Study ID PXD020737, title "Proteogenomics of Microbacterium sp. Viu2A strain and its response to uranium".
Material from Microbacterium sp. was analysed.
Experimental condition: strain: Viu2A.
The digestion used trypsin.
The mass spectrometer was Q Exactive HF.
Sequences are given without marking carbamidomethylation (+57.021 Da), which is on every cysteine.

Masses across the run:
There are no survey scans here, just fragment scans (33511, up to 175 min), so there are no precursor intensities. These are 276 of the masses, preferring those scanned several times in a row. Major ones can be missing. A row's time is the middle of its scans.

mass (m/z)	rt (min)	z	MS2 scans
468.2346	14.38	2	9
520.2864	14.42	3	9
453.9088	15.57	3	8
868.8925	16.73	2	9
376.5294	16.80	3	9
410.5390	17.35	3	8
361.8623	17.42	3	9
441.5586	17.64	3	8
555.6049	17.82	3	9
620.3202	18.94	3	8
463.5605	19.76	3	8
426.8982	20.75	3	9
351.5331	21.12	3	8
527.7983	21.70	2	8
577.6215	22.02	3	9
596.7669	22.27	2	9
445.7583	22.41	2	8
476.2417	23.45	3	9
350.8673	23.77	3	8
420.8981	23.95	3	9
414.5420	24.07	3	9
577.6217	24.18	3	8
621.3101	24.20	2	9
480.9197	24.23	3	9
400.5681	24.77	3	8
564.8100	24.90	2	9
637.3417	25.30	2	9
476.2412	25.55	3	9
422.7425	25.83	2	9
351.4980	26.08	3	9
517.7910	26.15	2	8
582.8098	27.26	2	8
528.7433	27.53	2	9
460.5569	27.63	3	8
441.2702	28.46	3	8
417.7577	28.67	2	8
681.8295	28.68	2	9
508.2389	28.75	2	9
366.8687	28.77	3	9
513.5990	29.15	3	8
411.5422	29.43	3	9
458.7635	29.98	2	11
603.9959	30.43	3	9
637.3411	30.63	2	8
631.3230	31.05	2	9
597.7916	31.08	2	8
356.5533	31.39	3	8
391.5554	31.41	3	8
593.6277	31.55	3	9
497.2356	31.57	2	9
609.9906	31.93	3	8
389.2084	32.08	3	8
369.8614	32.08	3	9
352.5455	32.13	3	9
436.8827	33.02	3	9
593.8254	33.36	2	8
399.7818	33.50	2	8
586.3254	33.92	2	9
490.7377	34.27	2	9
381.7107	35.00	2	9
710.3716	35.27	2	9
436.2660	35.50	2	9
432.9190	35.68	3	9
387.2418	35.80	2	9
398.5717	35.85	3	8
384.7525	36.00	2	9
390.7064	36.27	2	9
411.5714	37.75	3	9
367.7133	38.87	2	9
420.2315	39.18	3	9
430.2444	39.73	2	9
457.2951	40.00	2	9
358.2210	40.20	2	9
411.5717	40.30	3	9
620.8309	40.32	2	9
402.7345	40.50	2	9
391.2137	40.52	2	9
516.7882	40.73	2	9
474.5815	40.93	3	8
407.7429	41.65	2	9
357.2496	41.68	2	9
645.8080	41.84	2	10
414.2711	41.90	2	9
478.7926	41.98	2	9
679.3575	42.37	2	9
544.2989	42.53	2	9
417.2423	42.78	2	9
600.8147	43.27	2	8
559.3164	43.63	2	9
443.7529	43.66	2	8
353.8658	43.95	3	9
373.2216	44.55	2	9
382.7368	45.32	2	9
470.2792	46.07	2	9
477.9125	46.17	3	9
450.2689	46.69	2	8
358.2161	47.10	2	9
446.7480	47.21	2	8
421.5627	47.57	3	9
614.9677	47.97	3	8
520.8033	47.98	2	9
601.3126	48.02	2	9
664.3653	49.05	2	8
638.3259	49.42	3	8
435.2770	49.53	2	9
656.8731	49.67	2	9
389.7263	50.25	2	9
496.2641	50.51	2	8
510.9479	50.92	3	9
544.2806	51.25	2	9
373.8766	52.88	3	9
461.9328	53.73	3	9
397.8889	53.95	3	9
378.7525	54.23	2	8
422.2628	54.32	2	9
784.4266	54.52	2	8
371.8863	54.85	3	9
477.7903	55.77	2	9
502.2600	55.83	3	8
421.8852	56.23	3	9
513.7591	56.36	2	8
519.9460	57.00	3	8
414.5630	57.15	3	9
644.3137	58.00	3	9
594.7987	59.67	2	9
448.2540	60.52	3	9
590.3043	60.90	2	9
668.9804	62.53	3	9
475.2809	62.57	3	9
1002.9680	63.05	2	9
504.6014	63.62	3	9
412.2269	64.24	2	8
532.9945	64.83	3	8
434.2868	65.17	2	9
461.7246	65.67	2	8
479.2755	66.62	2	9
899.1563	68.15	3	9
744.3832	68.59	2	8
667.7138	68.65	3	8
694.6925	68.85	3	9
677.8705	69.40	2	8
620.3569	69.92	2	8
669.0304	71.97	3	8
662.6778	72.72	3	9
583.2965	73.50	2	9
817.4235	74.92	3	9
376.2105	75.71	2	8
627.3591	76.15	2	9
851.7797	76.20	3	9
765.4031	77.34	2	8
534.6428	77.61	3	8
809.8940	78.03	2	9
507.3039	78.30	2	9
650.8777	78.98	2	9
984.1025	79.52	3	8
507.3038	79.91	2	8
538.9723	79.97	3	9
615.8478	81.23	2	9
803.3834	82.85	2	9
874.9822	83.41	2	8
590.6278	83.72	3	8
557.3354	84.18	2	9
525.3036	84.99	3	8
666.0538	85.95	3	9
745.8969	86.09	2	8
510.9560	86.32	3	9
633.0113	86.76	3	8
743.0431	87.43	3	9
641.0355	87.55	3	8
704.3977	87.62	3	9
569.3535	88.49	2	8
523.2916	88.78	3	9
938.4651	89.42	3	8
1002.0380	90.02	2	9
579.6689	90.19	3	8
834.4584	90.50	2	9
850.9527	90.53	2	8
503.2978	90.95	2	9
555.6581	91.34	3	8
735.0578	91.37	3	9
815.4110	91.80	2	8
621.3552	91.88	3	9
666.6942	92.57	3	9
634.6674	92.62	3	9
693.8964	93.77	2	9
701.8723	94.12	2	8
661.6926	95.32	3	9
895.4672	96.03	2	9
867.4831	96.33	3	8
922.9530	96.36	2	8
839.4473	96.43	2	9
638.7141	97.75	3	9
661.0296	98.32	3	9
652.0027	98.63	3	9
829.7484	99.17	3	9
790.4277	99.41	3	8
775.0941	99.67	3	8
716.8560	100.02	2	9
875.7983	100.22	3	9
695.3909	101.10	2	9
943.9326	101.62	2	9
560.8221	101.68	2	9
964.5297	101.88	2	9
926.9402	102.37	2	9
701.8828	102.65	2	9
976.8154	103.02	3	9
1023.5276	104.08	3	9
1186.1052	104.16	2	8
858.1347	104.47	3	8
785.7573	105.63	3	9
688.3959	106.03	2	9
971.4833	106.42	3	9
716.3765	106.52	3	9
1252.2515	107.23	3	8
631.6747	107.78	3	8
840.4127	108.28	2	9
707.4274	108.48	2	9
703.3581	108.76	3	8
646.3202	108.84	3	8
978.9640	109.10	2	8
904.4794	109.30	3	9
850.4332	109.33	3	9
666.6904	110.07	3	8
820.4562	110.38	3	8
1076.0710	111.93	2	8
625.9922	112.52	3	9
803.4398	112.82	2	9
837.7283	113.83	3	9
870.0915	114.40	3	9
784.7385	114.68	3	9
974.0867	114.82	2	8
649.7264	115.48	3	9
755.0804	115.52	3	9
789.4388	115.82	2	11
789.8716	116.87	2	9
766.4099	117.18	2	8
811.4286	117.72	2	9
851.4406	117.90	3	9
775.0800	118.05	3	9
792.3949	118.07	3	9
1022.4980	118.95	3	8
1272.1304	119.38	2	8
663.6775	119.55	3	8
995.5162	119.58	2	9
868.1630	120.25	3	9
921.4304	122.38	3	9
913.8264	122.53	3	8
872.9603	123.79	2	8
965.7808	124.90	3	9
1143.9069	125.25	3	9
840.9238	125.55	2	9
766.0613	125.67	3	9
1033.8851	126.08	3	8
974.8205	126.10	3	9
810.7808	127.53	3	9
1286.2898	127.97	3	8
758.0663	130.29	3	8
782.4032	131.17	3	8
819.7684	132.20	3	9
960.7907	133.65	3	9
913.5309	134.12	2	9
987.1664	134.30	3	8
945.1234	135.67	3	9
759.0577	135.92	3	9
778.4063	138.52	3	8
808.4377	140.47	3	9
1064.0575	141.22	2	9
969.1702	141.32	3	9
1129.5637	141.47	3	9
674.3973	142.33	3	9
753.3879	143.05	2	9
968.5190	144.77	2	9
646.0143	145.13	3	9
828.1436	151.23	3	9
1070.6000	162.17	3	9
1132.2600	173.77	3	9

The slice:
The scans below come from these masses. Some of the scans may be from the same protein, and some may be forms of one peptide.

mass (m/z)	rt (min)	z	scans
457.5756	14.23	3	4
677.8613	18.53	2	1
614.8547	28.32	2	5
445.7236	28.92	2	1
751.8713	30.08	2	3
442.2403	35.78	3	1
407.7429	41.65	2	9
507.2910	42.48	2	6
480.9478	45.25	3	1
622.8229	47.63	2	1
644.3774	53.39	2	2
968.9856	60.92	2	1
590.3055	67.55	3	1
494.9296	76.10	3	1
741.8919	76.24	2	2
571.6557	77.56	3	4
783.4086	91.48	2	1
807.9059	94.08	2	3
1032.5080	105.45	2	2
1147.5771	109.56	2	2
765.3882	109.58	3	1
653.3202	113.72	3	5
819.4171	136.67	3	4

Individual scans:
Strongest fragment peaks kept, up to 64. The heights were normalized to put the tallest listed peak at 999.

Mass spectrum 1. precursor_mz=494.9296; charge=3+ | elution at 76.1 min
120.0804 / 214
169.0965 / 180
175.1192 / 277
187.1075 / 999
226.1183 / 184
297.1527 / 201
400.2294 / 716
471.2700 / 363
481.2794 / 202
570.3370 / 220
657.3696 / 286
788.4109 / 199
Peptide candidates:
- DVPAGALAMSVAPQR - 90%
Marked peaks:
m/z 175.1192: y1
m/z 400.2294: y3
m/z 471.2700: y4
m/z 570.3370: y5
m/z 657.3696: y6
m/z 788.4109: y7
m/z 187.1075: a2
m/z 169.0965: internal PA
m/z 226.1183: internal PQ
m/z 481.2794: internal PAGALA

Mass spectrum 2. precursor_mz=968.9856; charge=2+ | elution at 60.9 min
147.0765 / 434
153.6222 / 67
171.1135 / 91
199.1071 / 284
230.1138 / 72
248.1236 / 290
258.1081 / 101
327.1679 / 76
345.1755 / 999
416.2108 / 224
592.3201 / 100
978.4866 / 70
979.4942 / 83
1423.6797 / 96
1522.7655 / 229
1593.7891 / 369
Peptide candidates:
- IAQHAAASEVLTDDVAPTQ - 90%
Marked peaks:
m/z 147.0765: y1
m/z 248.1236: y2
m/z 345.1755: y3
m/z 416.2108: y4
m/z 592.3201: b6
m/z 978.4866: b10
m/z 230.1138: y2-H2O
m/z 327.1679: y3-H2O
m/z 171.1135: internal VA
m/z 199.1071: internal PT
m/z 979.4942: b10 isotope

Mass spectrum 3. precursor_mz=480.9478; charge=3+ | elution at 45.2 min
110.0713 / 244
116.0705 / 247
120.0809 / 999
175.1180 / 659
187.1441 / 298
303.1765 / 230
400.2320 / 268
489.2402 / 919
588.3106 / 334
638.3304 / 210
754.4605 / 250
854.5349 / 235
Peptide candidates:
- TIGRGGIVVVGEGAR - 90%
Marked peaks:
m/z 175.1180: y1
m/z 303.1765: y3
m/z 489.2402: y5
m/z 588.3106: y6
m/z 754.4605: b8
m/z 187.1441: a2

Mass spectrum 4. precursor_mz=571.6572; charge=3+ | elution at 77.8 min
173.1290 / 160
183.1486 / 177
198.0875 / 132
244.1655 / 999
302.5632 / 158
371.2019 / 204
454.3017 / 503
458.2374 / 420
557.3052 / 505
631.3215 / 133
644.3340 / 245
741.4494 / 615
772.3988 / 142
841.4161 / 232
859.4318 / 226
Peptide candidates:
- RVDSVSQSLSSLPIPK - 99%
Marked peaks:
m/z 244.1655: y2
m/z 454.3017: y4
m/z 741.4494: y7
m/z 371.2019: b3
m/z 458.2374: b4
m/z 557.3052: b5
m/z 644.3340: b6
m/z 772.3988: b7
m/z 859.4318: b8
m/z 841.4161: b8-H2O

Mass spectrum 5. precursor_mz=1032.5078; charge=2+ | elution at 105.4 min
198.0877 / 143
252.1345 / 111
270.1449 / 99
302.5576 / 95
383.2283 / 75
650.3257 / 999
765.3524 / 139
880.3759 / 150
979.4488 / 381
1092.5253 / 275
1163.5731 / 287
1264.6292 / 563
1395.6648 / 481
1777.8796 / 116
Peptide candidates:
- ASGAPATLMTALVDDPTGYGR - 90%
Marked peaks:
m/z 650.3257: y6
m/z 765.3524: y7
m/z 880.3759: y8
m/z 979.4488: y9
m/z 1092.5253: y10
m/z 1163.5731: y11
m/z 1264.6292: y12
m/z 1395.6648: y13
m/z 1777.8796: y17
m/z 198.0877: b3-H2O
m/z 252.1345: internal PAT-H2O
m/z 270.1449: internal PAT
m/z 383.2283: internal PATL

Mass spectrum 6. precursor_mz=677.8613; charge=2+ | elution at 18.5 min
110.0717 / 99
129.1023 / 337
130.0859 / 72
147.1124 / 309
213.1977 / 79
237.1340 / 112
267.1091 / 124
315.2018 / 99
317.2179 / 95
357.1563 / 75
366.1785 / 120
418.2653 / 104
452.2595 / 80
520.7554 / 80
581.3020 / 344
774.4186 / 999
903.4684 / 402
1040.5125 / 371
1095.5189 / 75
Peptide candidates:
- KSVHEPMQTGIK - 99%
Marked peaks:
m/z 147.1124: y1
m/z 317.2179: y3
m/z 418.2653: y4
m/z 774.4186: y7
m/z 903.4684: y8
m/z 1040.5125: y9
m/z 520.7554: y9++
m/z 315.2018: b3
m/z 452.2595: b4
m/z 581.3020: b5
m/z 1095.5189: b10
m/z 129.1023: y1-H2O
m/z 130.0859: y1-NH3
m/z 237.1340: internal VH
m/z 267.1091: internal HE
m/z 357.1563: internal PMQ
m/z 366.1785: internal VHE
m/z 110.0717: imm. H

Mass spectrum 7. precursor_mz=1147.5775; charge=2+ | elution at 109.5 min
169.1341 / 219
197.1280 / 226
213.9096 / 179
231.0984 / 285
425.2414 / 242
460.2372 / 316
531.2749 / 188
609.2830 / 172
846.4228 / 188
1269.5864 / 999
Peptide candidates:
- TEVPVLDGTLPYYSDLAPSEK - 90%
Marked peaks:
m/z 460.2372: y4
m/z 531.2749: y5
m/z 846.4228: y8
m/z 1269.5864: y11
m/z 231.0984: b2
m/z 169.1341: internal VP-CO
m/z 197.1280: internal VP

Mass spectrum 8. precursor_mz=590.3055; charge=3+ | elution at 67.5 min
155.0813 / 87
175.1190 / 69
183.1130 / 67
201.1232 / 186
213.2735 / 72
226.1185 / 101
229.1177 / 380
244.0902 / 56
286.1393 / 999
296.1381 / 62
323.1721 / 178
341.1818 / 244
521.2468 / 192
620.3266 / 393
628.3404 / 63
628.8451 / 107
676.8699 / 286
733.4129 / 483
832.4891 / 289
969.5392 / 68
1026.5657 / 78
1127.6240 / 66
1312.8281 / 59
Peptide candidates:
- IDGMPGATGHVLSTSLGR - 99%
Marked peaks:
m/z 175.1190: y1
m/z 620.3266: y6
m/z 733.4129: y7
m/z 832.4891: y8
m/z 969.5392: y9
m/z 1026.5657: y10
m/z 1127.6240: y11
m/z 628.3404: y13++
m/z 676.8699: y14++
m/z 229.1177: b2
m/z 286.1393: b3
m/z 201.1232: a2
m/z 155.0813: internal PG
m/z 226.1185: internal PGA
m/z 521.2468: internal PGATGH

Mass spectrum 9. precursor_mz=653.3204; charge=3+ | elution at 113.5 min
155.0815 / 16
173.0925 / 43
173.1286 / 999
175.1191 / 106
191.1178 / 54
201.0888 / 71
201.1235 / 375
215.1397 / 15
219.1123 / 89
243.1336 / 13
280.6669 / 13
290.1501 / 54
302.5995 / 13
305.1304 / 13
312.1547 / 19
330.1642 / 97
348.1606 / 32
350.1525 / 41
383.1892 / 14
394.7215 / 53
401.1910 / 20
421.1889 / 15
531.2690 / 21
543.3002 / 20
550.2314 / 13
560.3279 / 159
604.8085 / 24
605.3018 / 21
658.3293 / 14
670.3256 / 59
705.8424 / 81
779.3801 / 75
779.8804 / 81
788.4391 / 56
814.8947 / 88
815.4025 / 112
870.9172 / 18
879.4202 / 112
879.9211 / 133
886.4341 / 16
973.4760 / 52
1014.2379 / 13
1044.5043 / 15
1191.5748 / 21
Peptide candidates:
- SLEAFAMFASDLDAASRR - 99%
Marked peaks:
m/z 175.1191: y1
m/z 560.3279: y5
m/z 280.6669: y5++
m/z 788.4391: y7
m/z 394.7215: y7++
m/z 531.2690: y10++
m/z 604.8085: y11++
m/z 670.3256: y12++
m/z 705.8424: y13++
m/z 779.3801: y14++
m/z 814.8947: y15++
m/z 879.4202: y16++
m/z 201.1235: b2
m/z 330.1642: b3
m/z 543.3002: y5-NH3
m/z 658.3293: y6-NH3
m/z 886.4341: y8-NH3
m/z 973.4760: y9-NH3
m/z 1044.5043: y10-NH3
m/z 1191.5748: y11-NH3
m/z 870.9172: y16-NH3++
m/z 312.1547: b3-H2O
m/z 383.1892: b4-H2O
m/z 173.1286: a2
m/z 173.0925: internal EA-CO
m/z 191.1178: internal AF-CO
m/z 201.0888: internal EA
m/z 215.1397: internal LE-CO
m/z 219.1123: internal AF
m/z 243.1336: internal LE
m/z 290.1501: internal AFA
m/z 350.1525: internal FAM
m/z 421.1889: internal AFAM
m/z 779.8804: y14++ isotope
m/z 815.4025: y15++ isotope
m/z 879.9211: y16++ isotope

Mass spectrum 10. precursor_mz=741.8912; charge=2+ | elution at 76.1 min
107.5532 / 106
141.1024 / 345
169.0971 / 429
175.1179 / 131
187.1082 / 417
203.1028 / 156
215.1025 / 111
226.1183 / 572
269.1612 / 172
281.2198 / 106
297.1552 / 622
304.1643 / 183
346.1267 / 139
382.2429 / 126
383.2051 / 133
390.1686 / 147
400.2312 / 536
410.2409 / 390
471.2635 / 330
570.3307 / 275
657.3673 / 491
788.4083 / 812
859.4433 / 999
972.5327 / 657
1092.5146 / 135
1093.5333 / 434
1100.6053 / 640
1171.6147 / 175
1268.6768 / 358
Same neutral mass as scan 1, in a different charge state and at about the same time. Recurring here: scan 1's y1, y3, y4, y5, y6 and y7.
Peptide candidates:
- DVPAGALAMSVAPQR - 99%
Marked peaks:
m/z 175.1179: y1
m/z 400.2312: y3
m/z 471.2635: y4
m/z 570.3307: y5
m/z 657.3673: y6
m/z 788.4083: y7
m/z 859.4433: y8
m/z 972.5327: y9
m/z 1100.6053: y11
m/z 1171.6147: y12
m/z 1268.6768: y13
m/z 215.1025: b2
m/z 383.2051: y3-NH3
m/z 187.1082: a2
m/z 141.1024: internal PA-CO
m/z 169.0971: internal PA
m/z 226.1183: internal PQ
m/z 297.1552: internal APQ
m/z 410.2409: internal PAGAL

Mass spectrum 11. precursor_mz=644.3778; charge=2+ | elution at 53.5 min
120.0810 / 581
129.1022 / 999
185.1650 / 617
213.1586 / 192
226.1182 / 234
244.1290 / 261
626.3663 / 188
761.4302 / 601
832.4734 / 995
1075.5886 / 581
Peptide candidates:
- VIDKATMAAVIR - 90%
Marked peaks:
m/z 761.4302: y7
m/z 832.4734: y8
m/z 1075.5886: y10
m/z 213.1586: b2
m/z 185.1650: a2
m/z 244.1290: internal DK

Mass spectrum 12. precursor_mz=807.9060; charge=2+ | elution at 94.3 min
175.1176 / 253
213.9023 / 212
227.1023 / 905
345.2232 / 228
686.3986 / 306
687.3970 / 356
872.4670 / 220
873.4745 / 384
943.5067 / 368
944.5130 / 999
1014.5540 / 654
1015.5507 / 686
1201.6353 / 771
Peptide candidates:
- TSPEWAAWANGVAVR - 90%
Marked peaks:
m/z 175.1176: y1
m/z 345.2232: y3
m/z 686.3986: y7
m/z 872.4670: y8
m/z 943.5067: y9
m/z 1014.5540: y10
m/z 1015.5507: y10 isotope

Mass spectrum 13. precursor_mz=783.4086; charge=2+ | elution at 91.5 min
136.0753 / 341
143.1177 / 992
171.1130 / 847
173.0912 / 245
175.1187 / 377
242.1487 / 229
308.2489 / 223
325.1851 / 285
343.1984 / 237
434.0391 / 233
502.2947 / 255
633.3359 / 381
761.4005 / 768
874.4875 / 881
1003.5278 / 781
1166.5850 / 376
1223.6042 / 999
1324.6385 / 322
Peptide candidates:
- GIATGYEIQMDLVR - 90%
Marked peaks:
m/z 175.1187: y1
m/z 502.2947: y4
m/z 633.3359: y5
m/z 761.4005: y6
m/z 874.4875: y7
m/z 1003.5278: y8
m/z 1166.5850: y9
m/z 1223.6042: y10
m/z 1324.6385: y11
m/z 171.1130: b2
m/z 242.1487: b3
m/z 343.1984: b4
m/z 325.1851: b4-H2O
m/z 143.1177: a2
m/z 173.0912: internal AT
m/z 136.0753: imm. Y

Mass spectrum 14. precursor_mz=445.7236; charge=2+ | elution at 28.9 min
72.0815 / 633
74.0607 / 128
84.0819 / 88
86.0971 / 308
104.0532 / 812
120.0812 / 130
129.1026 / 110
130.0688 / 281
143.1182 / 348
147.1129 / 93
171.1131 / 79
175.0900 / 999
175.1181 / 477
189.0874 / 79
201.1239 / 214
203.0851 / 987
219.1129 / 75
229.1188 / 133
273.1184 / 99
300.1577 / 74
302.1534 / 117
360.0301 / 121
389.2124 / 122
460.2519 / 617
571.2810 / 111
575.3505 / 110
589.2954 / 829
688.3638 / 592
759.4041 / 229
Peptide candidates:
- MAVEAVDR - 99%
Marked peaks:
m/z 175.1181: y1
m/z 389.2124: y3
m/z 460.2519: y4
m/z 589.2954: y5
m/z 688.3638: y6
m/z 759.4041: y7
m/z 203.0851: b2
m/z 302.1534: b3
m/z 273.1184: y2-NH3
m/z 571.2810: y5-H2O
m/z 175.0900: a2
m/z 143.1182: internal AV-CO
m/z 171.1131: internal AV
m/z 201.1239: internal VE-CO
m/z 229.1188: internal VE
m/z 300.1577: internal AVE
m/z 72.0815: imm. V
m/z 104.0532: imm. M

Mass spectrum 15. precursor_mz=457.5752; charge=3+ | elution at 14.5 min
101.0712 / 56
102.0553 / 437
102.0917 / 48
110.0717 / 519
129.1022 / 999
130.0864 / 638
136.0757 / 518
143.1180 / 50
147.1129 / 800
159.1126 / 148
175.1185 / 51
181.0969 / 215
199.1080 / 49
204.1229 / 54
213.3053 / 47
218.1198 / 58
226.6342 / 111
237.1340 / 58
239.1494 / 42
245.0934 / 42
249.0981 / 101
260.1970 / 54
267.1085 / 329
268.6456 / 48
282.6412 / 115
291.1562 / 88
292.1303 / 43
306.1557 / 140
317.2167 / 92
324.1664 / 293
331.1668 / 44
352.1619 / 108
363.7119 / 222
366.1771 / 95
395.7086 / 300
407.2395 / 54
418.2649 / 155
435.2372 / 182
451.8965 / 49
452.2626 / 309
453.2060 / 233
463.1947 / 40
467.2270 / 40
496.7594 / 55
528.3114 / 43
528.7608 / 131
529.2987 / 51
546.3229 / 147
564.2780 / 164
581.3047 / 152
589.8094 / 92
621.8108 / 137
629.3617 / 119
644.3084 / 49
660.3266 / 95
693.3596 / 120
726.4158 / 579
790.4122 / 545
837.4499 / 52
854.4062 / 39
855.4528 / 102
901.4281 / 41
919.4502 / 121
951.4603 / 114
Against scan 6, this peptide measures about 16.00 Da heavier. Shared peaks include scan 6's b4, b5, y1, y3 and y4. Shifted by that mass, divided by the ion's charge: scan 6's y7 to 790.4122, y8 to 919.4502, y9++ to 528.7608.
Peptide candidates:
- KSVHEPM(ox)QTGIK - 99%
Marked peaks:
m/z 147.1129: y1
m/z 260.1970: y2
m/z 317.2167: y3
m/z 159.1126: y3++
m/z 418.2649: y4
m/z 546.3229: y5
m/z 693.3596: y6
m/z 790.4122: y7
m/z 395.7086: y7++
m/z 919.4502: y8
m/z 528.7608: y9++
m/z 621.8108: y11++
m/z 452.2626: b4
m/z 226.6342: b4++
m/z 581.3047: b5
m/z 291.1562: b5++
m/z 129.1022: y1-H2O
m/z 130.0864: y1-NH3
m/z 528.3114: y5-H2O
m/z 529.2987: y5-NH3
m/z 629.3617: y6-CH4SO
m/z 726.4158: y7-CH4SO
m/z 363.7119: y7-CH4SO++
m/z 855.4528: y8-CH4SO
m/z 496.7594: y9-CH4SO++
m/z 589.8094: y11-CH4SO++
m/z 199.1080: b2-NH3
m/z 435.2372: b4-NH3
m/z 218.1198: b4-NH3++
m/z 564.2780: b5-NH3
m/z 282.6412: b5-NH3++
m/z 331.1668: b6-NH3++
m/z 451.8965: precursor-NH3+++
m/z 237.1340: internal VH
m/z 245.0934: internal PM(ox)
m/z 249.0981: internal HE-H2O
m/z 267.1085: internal HE
m/z 306.1557: internal SVH-H2O
m/z 324.1664: internal SVH
m/z 366.1771: internal VHE
m/z 453.2060: internal SVHE
m/z 644.3084: internal PM(ox)QTGI
m/z 101.0712: imm. Q
m/z 102.0553: imm. E
m/z 110.0717: imm. H

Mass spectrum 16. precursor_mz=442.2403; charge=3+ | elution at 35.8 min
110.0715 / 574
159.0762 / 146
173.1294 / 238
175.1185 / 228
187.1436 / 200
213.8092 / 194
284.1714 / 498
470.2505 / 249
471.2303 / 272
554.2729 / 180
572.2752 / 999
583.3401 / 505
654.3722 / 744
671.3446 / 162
Peptide candidates:
- AGRADTVALWHK - 90%
Marked peaks:
m/z 284.1714: y2
m/z 470.2505: y3
m/z 583.3401: y4
m/z 654.3722: y5
m/z 471.2303: b5
m/z 572.2752: b6
m/z 671.3446: b7
m/z 554.2729: b6-H2O
m/z 110.0715: imm. H

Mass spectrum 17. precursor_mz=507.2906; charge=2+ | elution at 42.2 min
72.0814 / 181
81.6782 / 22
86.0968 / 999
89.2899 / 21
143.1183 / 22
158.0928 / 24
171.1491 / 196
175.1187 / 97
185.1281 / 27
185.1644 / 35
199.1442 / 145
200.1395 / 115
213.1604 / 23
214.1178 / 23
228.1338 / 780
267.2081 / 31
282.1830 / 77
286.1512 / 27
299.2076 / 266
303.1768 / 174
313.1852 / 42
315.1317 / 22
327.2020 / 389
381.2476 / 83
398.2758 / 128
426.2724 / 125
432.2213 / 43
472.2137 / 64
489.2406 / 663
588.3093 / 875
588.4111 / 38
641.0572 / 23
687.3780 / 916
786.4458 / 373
Relative to scan 3, this peptide measures about 427.25 Da lighter. The peaks in common include scan 3's y1, y3, y5 and y6. Moved by the same mass: scan 3's b8 to 327.2020 (b4 here).
Peptide candidates:
- GGIVVVGEGAR - 99%
Marked peaks:
m/z 175.1187: y1
m/z 303.1768: y3
m/z 432.2213: y4
m/z 489.2406: y5
m/z 588.3093: y6
m/z 687.3780: y7
m/z 786.4458: y8
m/z 228.1338: b3
m/z 327.2020: b4
m/z 426.2724: b5
m/z 158.0928: y1-NH3
m/z 286.1512: y3-NH3
m/z 472.2137: y5-NH3
m/z 200.1395: a3
m/z 299.2076: a4
m/z 398.2758: a5
m/z 171.1491: internal VV-CO
m/z 185.1644: internal IV-CO
m/z 199.1442: internal VV
m/z 213.1604: internal IV
m/z 315.1317: internal GEGA
m/z 72.0814: imm. V
m/z 86.0968: imm. L/I

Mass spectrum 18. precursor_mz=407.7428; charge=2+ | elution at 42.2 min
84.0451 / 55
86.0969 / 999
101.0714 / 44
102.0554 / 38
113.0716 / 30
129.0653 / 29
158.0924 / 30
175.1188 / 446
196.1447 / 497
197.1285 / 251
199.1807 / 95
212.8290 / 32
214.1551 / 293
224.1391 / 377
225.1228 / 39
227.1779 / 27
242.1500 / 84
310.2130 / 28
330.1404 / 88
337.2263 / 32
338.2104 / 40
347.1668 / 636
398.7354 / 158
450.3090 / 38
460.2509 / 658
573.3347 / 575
Peptide candidates:
- QLIIGDR - 99%
Marked peaks:
m/z 175.1188: y1
m/z 347.1668: y3
m/z 460.2509: y4
m/z 573.3347: y5
m/z 242.1500: b2
m/z 158.0924: y1-NH3
m/z 330.1404: y3-NH3
m/z 224.1391: b2-H2O
m/z 225.1228: b2-NH3
m/z 337.2263: b3-H2O
m/z 338.2104: b3-NH3
m/z 450.3090: b4-H2O
m/z 101.0714: a1
m/z 214.1551: a2
m/z 398.7354: precursor-H2O++
m/z 84.0451: imm. Q-NH3
m/z 86.0969: imm. L/I

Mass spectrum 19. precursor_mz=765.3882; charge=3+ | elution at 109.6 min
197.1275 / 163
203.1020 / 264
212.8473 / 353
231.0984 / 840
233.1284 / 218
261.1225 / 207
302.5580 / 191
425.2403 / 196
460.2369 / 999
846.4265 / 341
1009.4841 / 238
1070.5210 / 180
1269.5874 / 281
Same neutral mass as scan 7, in a different charge state and at about the same time. Recurring here: scan 7's b2, y4, y8 and y11.
Peptide candidates:
- TEVPVLDGTLPYYSDLAPSEK - 90%
Marked peaks:
m/z 460.2369: y4
m/z 846.4265: y8
m/z 1009.4841: y9
m/z 1269.5874: y11
m/z 231.0984: b2
m/z 203.1020: a2
m/z 197.1275: internal VP
m/z 233.1284: internal PY-CO
m/z 261.1225: internal PY
m/z 425.2403: internal EVPV

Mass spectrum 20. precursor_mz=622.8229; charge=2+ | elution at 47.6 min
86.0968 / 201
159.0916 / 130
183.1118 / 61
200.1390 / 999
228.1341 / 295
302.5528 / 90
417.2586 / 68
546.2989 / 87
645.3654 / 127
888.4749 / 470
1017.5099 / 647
Peptide candidates:
- NIEGWVEKNR - 99%
Marked peaks:
m/z 417.2586: y3
m/z 546.2989: y4
m/z 645.3654: y5
m/z 888.4749: y7
m/z 1017.5099: y8
m/z 228.1341: b2
m/z 200.1390: a2
m/z 86.0968: imm. L/I
m/z 159.0916: imm. W

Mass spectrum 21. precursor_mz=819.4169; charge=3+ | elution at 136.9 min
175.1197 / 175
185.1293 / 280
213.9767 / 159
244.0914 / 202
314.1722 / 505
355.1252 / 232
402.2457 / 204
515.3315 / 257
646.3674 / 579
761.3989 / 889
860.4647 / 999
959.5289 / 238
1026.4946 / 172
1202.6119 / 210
Peptide candidates:
- IAEVAADQVEVEQDVVDMIINR - 99%
Marked peaks:
m/z 175.1197: y1
m/z 402.2457: y3
m/z 515.3315: y4
m/z 646.3674: y5
m/z 761.3989: y6
m/z 860.4647: y7
m/z 959.5289: y8
m/z 1202.6119: y10
m/z 185.1293: b2
m/z 314.1722: b3
m/z 1026.4946: b10
m/z 244.0914: internal DQ

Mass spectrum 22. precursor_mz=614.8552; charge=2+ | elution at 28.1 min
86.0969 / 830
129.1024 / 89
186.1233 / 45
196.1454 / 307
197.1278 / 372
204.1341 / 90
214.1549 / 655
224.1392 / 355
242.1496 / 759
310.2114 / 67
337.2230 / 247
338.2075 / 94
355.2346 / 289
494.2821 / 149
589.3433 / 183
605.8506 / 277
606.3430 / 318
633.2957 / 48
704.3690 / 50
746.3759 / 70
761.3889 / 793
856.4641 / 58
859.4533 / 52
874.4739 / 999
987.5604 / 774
Compared with scan 18, the neutral mass is about 414.22 Da heavier. Recurring here: scan 18's b2. Moved by the same mass: scan 18's y1 to 589.3433 (y5 here), y3 to 761.3889 (y7 here), y4 to 874.4739 (y8 here), y5 to 987.5604 (y9 here).
Peptide candidates:
- QLIIGDRQTGK - 99%
Marked peaks:
m/z 204.1341: y2
m/z 589.3433: y5
m/z 704.3690: y6
m/z 761.3889: y7
m/z 874.4739: y8
m/z 987.5604: y9
m/z 494.2821: y9++
m/z 242.1496: b2
m/z 355.2346: b3
m/z 129.1024: y1-H2O
m/z 186.1233: y2-H2O
m/z 856.4641: y8-H2O
m/z 224.1392: b2-H2O
m/z 337.2230: b3-H2O
m/z 338.2075: b3-NH3
m/z 214.1549: a2
m/z 605.8506: precursor-H2O++
m/z 606.3430: precursor-NH3++
m/z 86.0969: imm. L/I

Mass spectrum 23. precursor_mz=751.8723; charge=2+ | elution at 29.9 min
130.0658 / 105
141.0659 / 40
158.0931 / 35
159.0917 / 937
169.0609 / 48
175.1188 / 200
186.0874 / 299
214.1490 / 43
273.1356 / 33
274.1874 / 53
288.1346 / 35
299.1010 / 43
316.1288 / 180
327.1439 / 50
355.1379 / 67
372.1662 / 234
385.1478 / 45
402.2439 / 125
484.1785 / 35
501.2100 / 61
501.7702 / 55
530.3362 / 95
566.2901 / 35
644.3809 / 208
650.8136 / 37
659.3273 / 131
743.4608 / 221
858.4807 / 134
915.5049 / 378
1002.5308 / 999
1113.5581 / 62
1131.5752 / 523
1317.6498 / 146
Peptide candidates:
- ANWESGDVNKQVR - 99%
Marked peaks:
m/z 175.1188: y1
m/z 274.1874: y2
m/z 402.2439: y3
m/z 530.3362: y4
m/z 644.3809: y5
m/z 743.4608: y6
m/z 858.4807: y7
m/z 915.5049: y8
m/z 1002.5308: y9
m/z 501.7702: y9++
m/z 1131.5752: y10
m/z 566.2901: y10++
m/z 1317.6498: y11
m/z 659.3273: y11++
m/z 186.0874: b2
m/z 372.1662: b3
m/z 501.2100: b4
m/z 1113.5581: y10-H2O
m/z 650.8136: y11-NH3++
m/z 169.0609: b2-NH3
m/z 355.1379: b3-NH3
m/z 484.1785: b4-NH3
m/z 158.0931: a2
m/z 288.1346: internal WE-CO
m/z 316.1288: internal WE
m/z 159.0917: imm. W

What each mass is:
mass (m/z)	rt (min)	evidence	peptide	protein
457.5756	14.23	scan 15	KSVHEPM(ox)QTGIK	atpA
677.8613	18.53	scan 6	KSVHEPMQTGIK	atpA
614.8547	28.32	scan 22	QLIIGDRQTGK	atpA
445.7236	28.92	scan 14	MAVEAVDR	2-methylcitrate dehydratase (A0AAD3X4U6)
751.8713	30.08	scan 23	ANWESGDVNKQVR	atpA
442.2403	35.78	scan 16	AGRADTVALWHK	2-methylcitrate dehydratase (A0AAD3X4U6)
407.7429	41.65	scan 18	QLIIGDR	atpA
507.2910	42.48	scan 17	GGIVVVGEGAR	DUF4191 domain-containing protein (A0AAJ5VE38)
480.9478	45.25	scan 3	TIGRGGIVVVGEGAR	DUF4191 domain-containing protein (A0AAJ5VE38)
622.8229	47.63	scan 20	NIEGWVEKNR	glmU
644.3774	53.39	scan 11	VIDKATMAAVIR	DUF4191 domain-containing protein (A0AAJ5VE38)
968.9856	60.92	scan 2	IAQHAAASEVLTDDVAPTQ	rsmA
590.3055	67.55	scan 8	IDGMPGATGHVLSTSLGR	DUF4191 domain-containing protein (A0AAJ5VE38)
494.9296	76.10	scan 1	DVPAGALAMSVAPQR	glmU
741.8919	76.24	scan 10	DVPAGALAMSVAPQR	glmU
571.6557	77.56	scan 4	RVDSVSQSLSSLPIPK	DUF4191 domain-containing protein (A0AAJ5VE38)
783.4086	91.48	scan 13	GIATGYEIQMDLVR	2-methylcitrate dehydratase (A0AAD3X4U6)
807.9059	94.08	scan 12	TSPEWAAWANGVAVR	2-methylcitrate dehydratase (A0AAD3X4U6)
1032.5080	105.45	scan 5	ASGAPATLMTALVDDPTGYGR	glmU
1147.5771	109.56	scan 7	TEVPVLDGTLPYYSDLAPSEK	DNA modification methylase (A0AAJ5SH53)
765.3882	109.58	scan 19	TEVPVLDGTLPYYSDLAPSEK	DNA modification methylase (A0AAJ5SH53)
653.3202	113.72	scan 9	SLEAFAMFASDLDAASRR	atpA
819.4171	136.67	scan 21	IAEVAADQVEVEQDVVDMIINR	2-methylcitrate dehydratase (A0AAD3X4U6)

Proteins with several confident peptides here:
- Scans 1, 5, 10 and 20: 3 peptides of Bifunctional protein GlmU (glmU, A0AAD3ZY69, Microbacterium maritypicum). These scans cover residues 127-147 and 436-460 of its 476 residues.
- Scans 3, 4, 8, 11 and 17: 5 peptides of DUF4191 domain-containing protein (PWF71_07630, A0AAJ5VE38, Microbacterium maritypicum). These scans cover residues 93-110, 132-146 and 196-223 of its 236 residues.
- Scans 6, 9, 15, 18, 22 and 23: 5 peptides of F0F1 ATP synthase subunit alpha (atpA, A0ACD4B1R8, Microbacterium maritypicum). These scans cover residues 144-155, 169-179, 192-204 and 403-420 of its 546 residues.
- Scans 12, 13, 14, 16 and 21: 5 peptides of 2-methylcitrate dehydratase (F6W70_01630, A0AAD3X4U6, Microbacterium maritypicum). These scans cover residues 26-47, 94-108, 148-161, 231-238 and 381-392 of its 508 residues.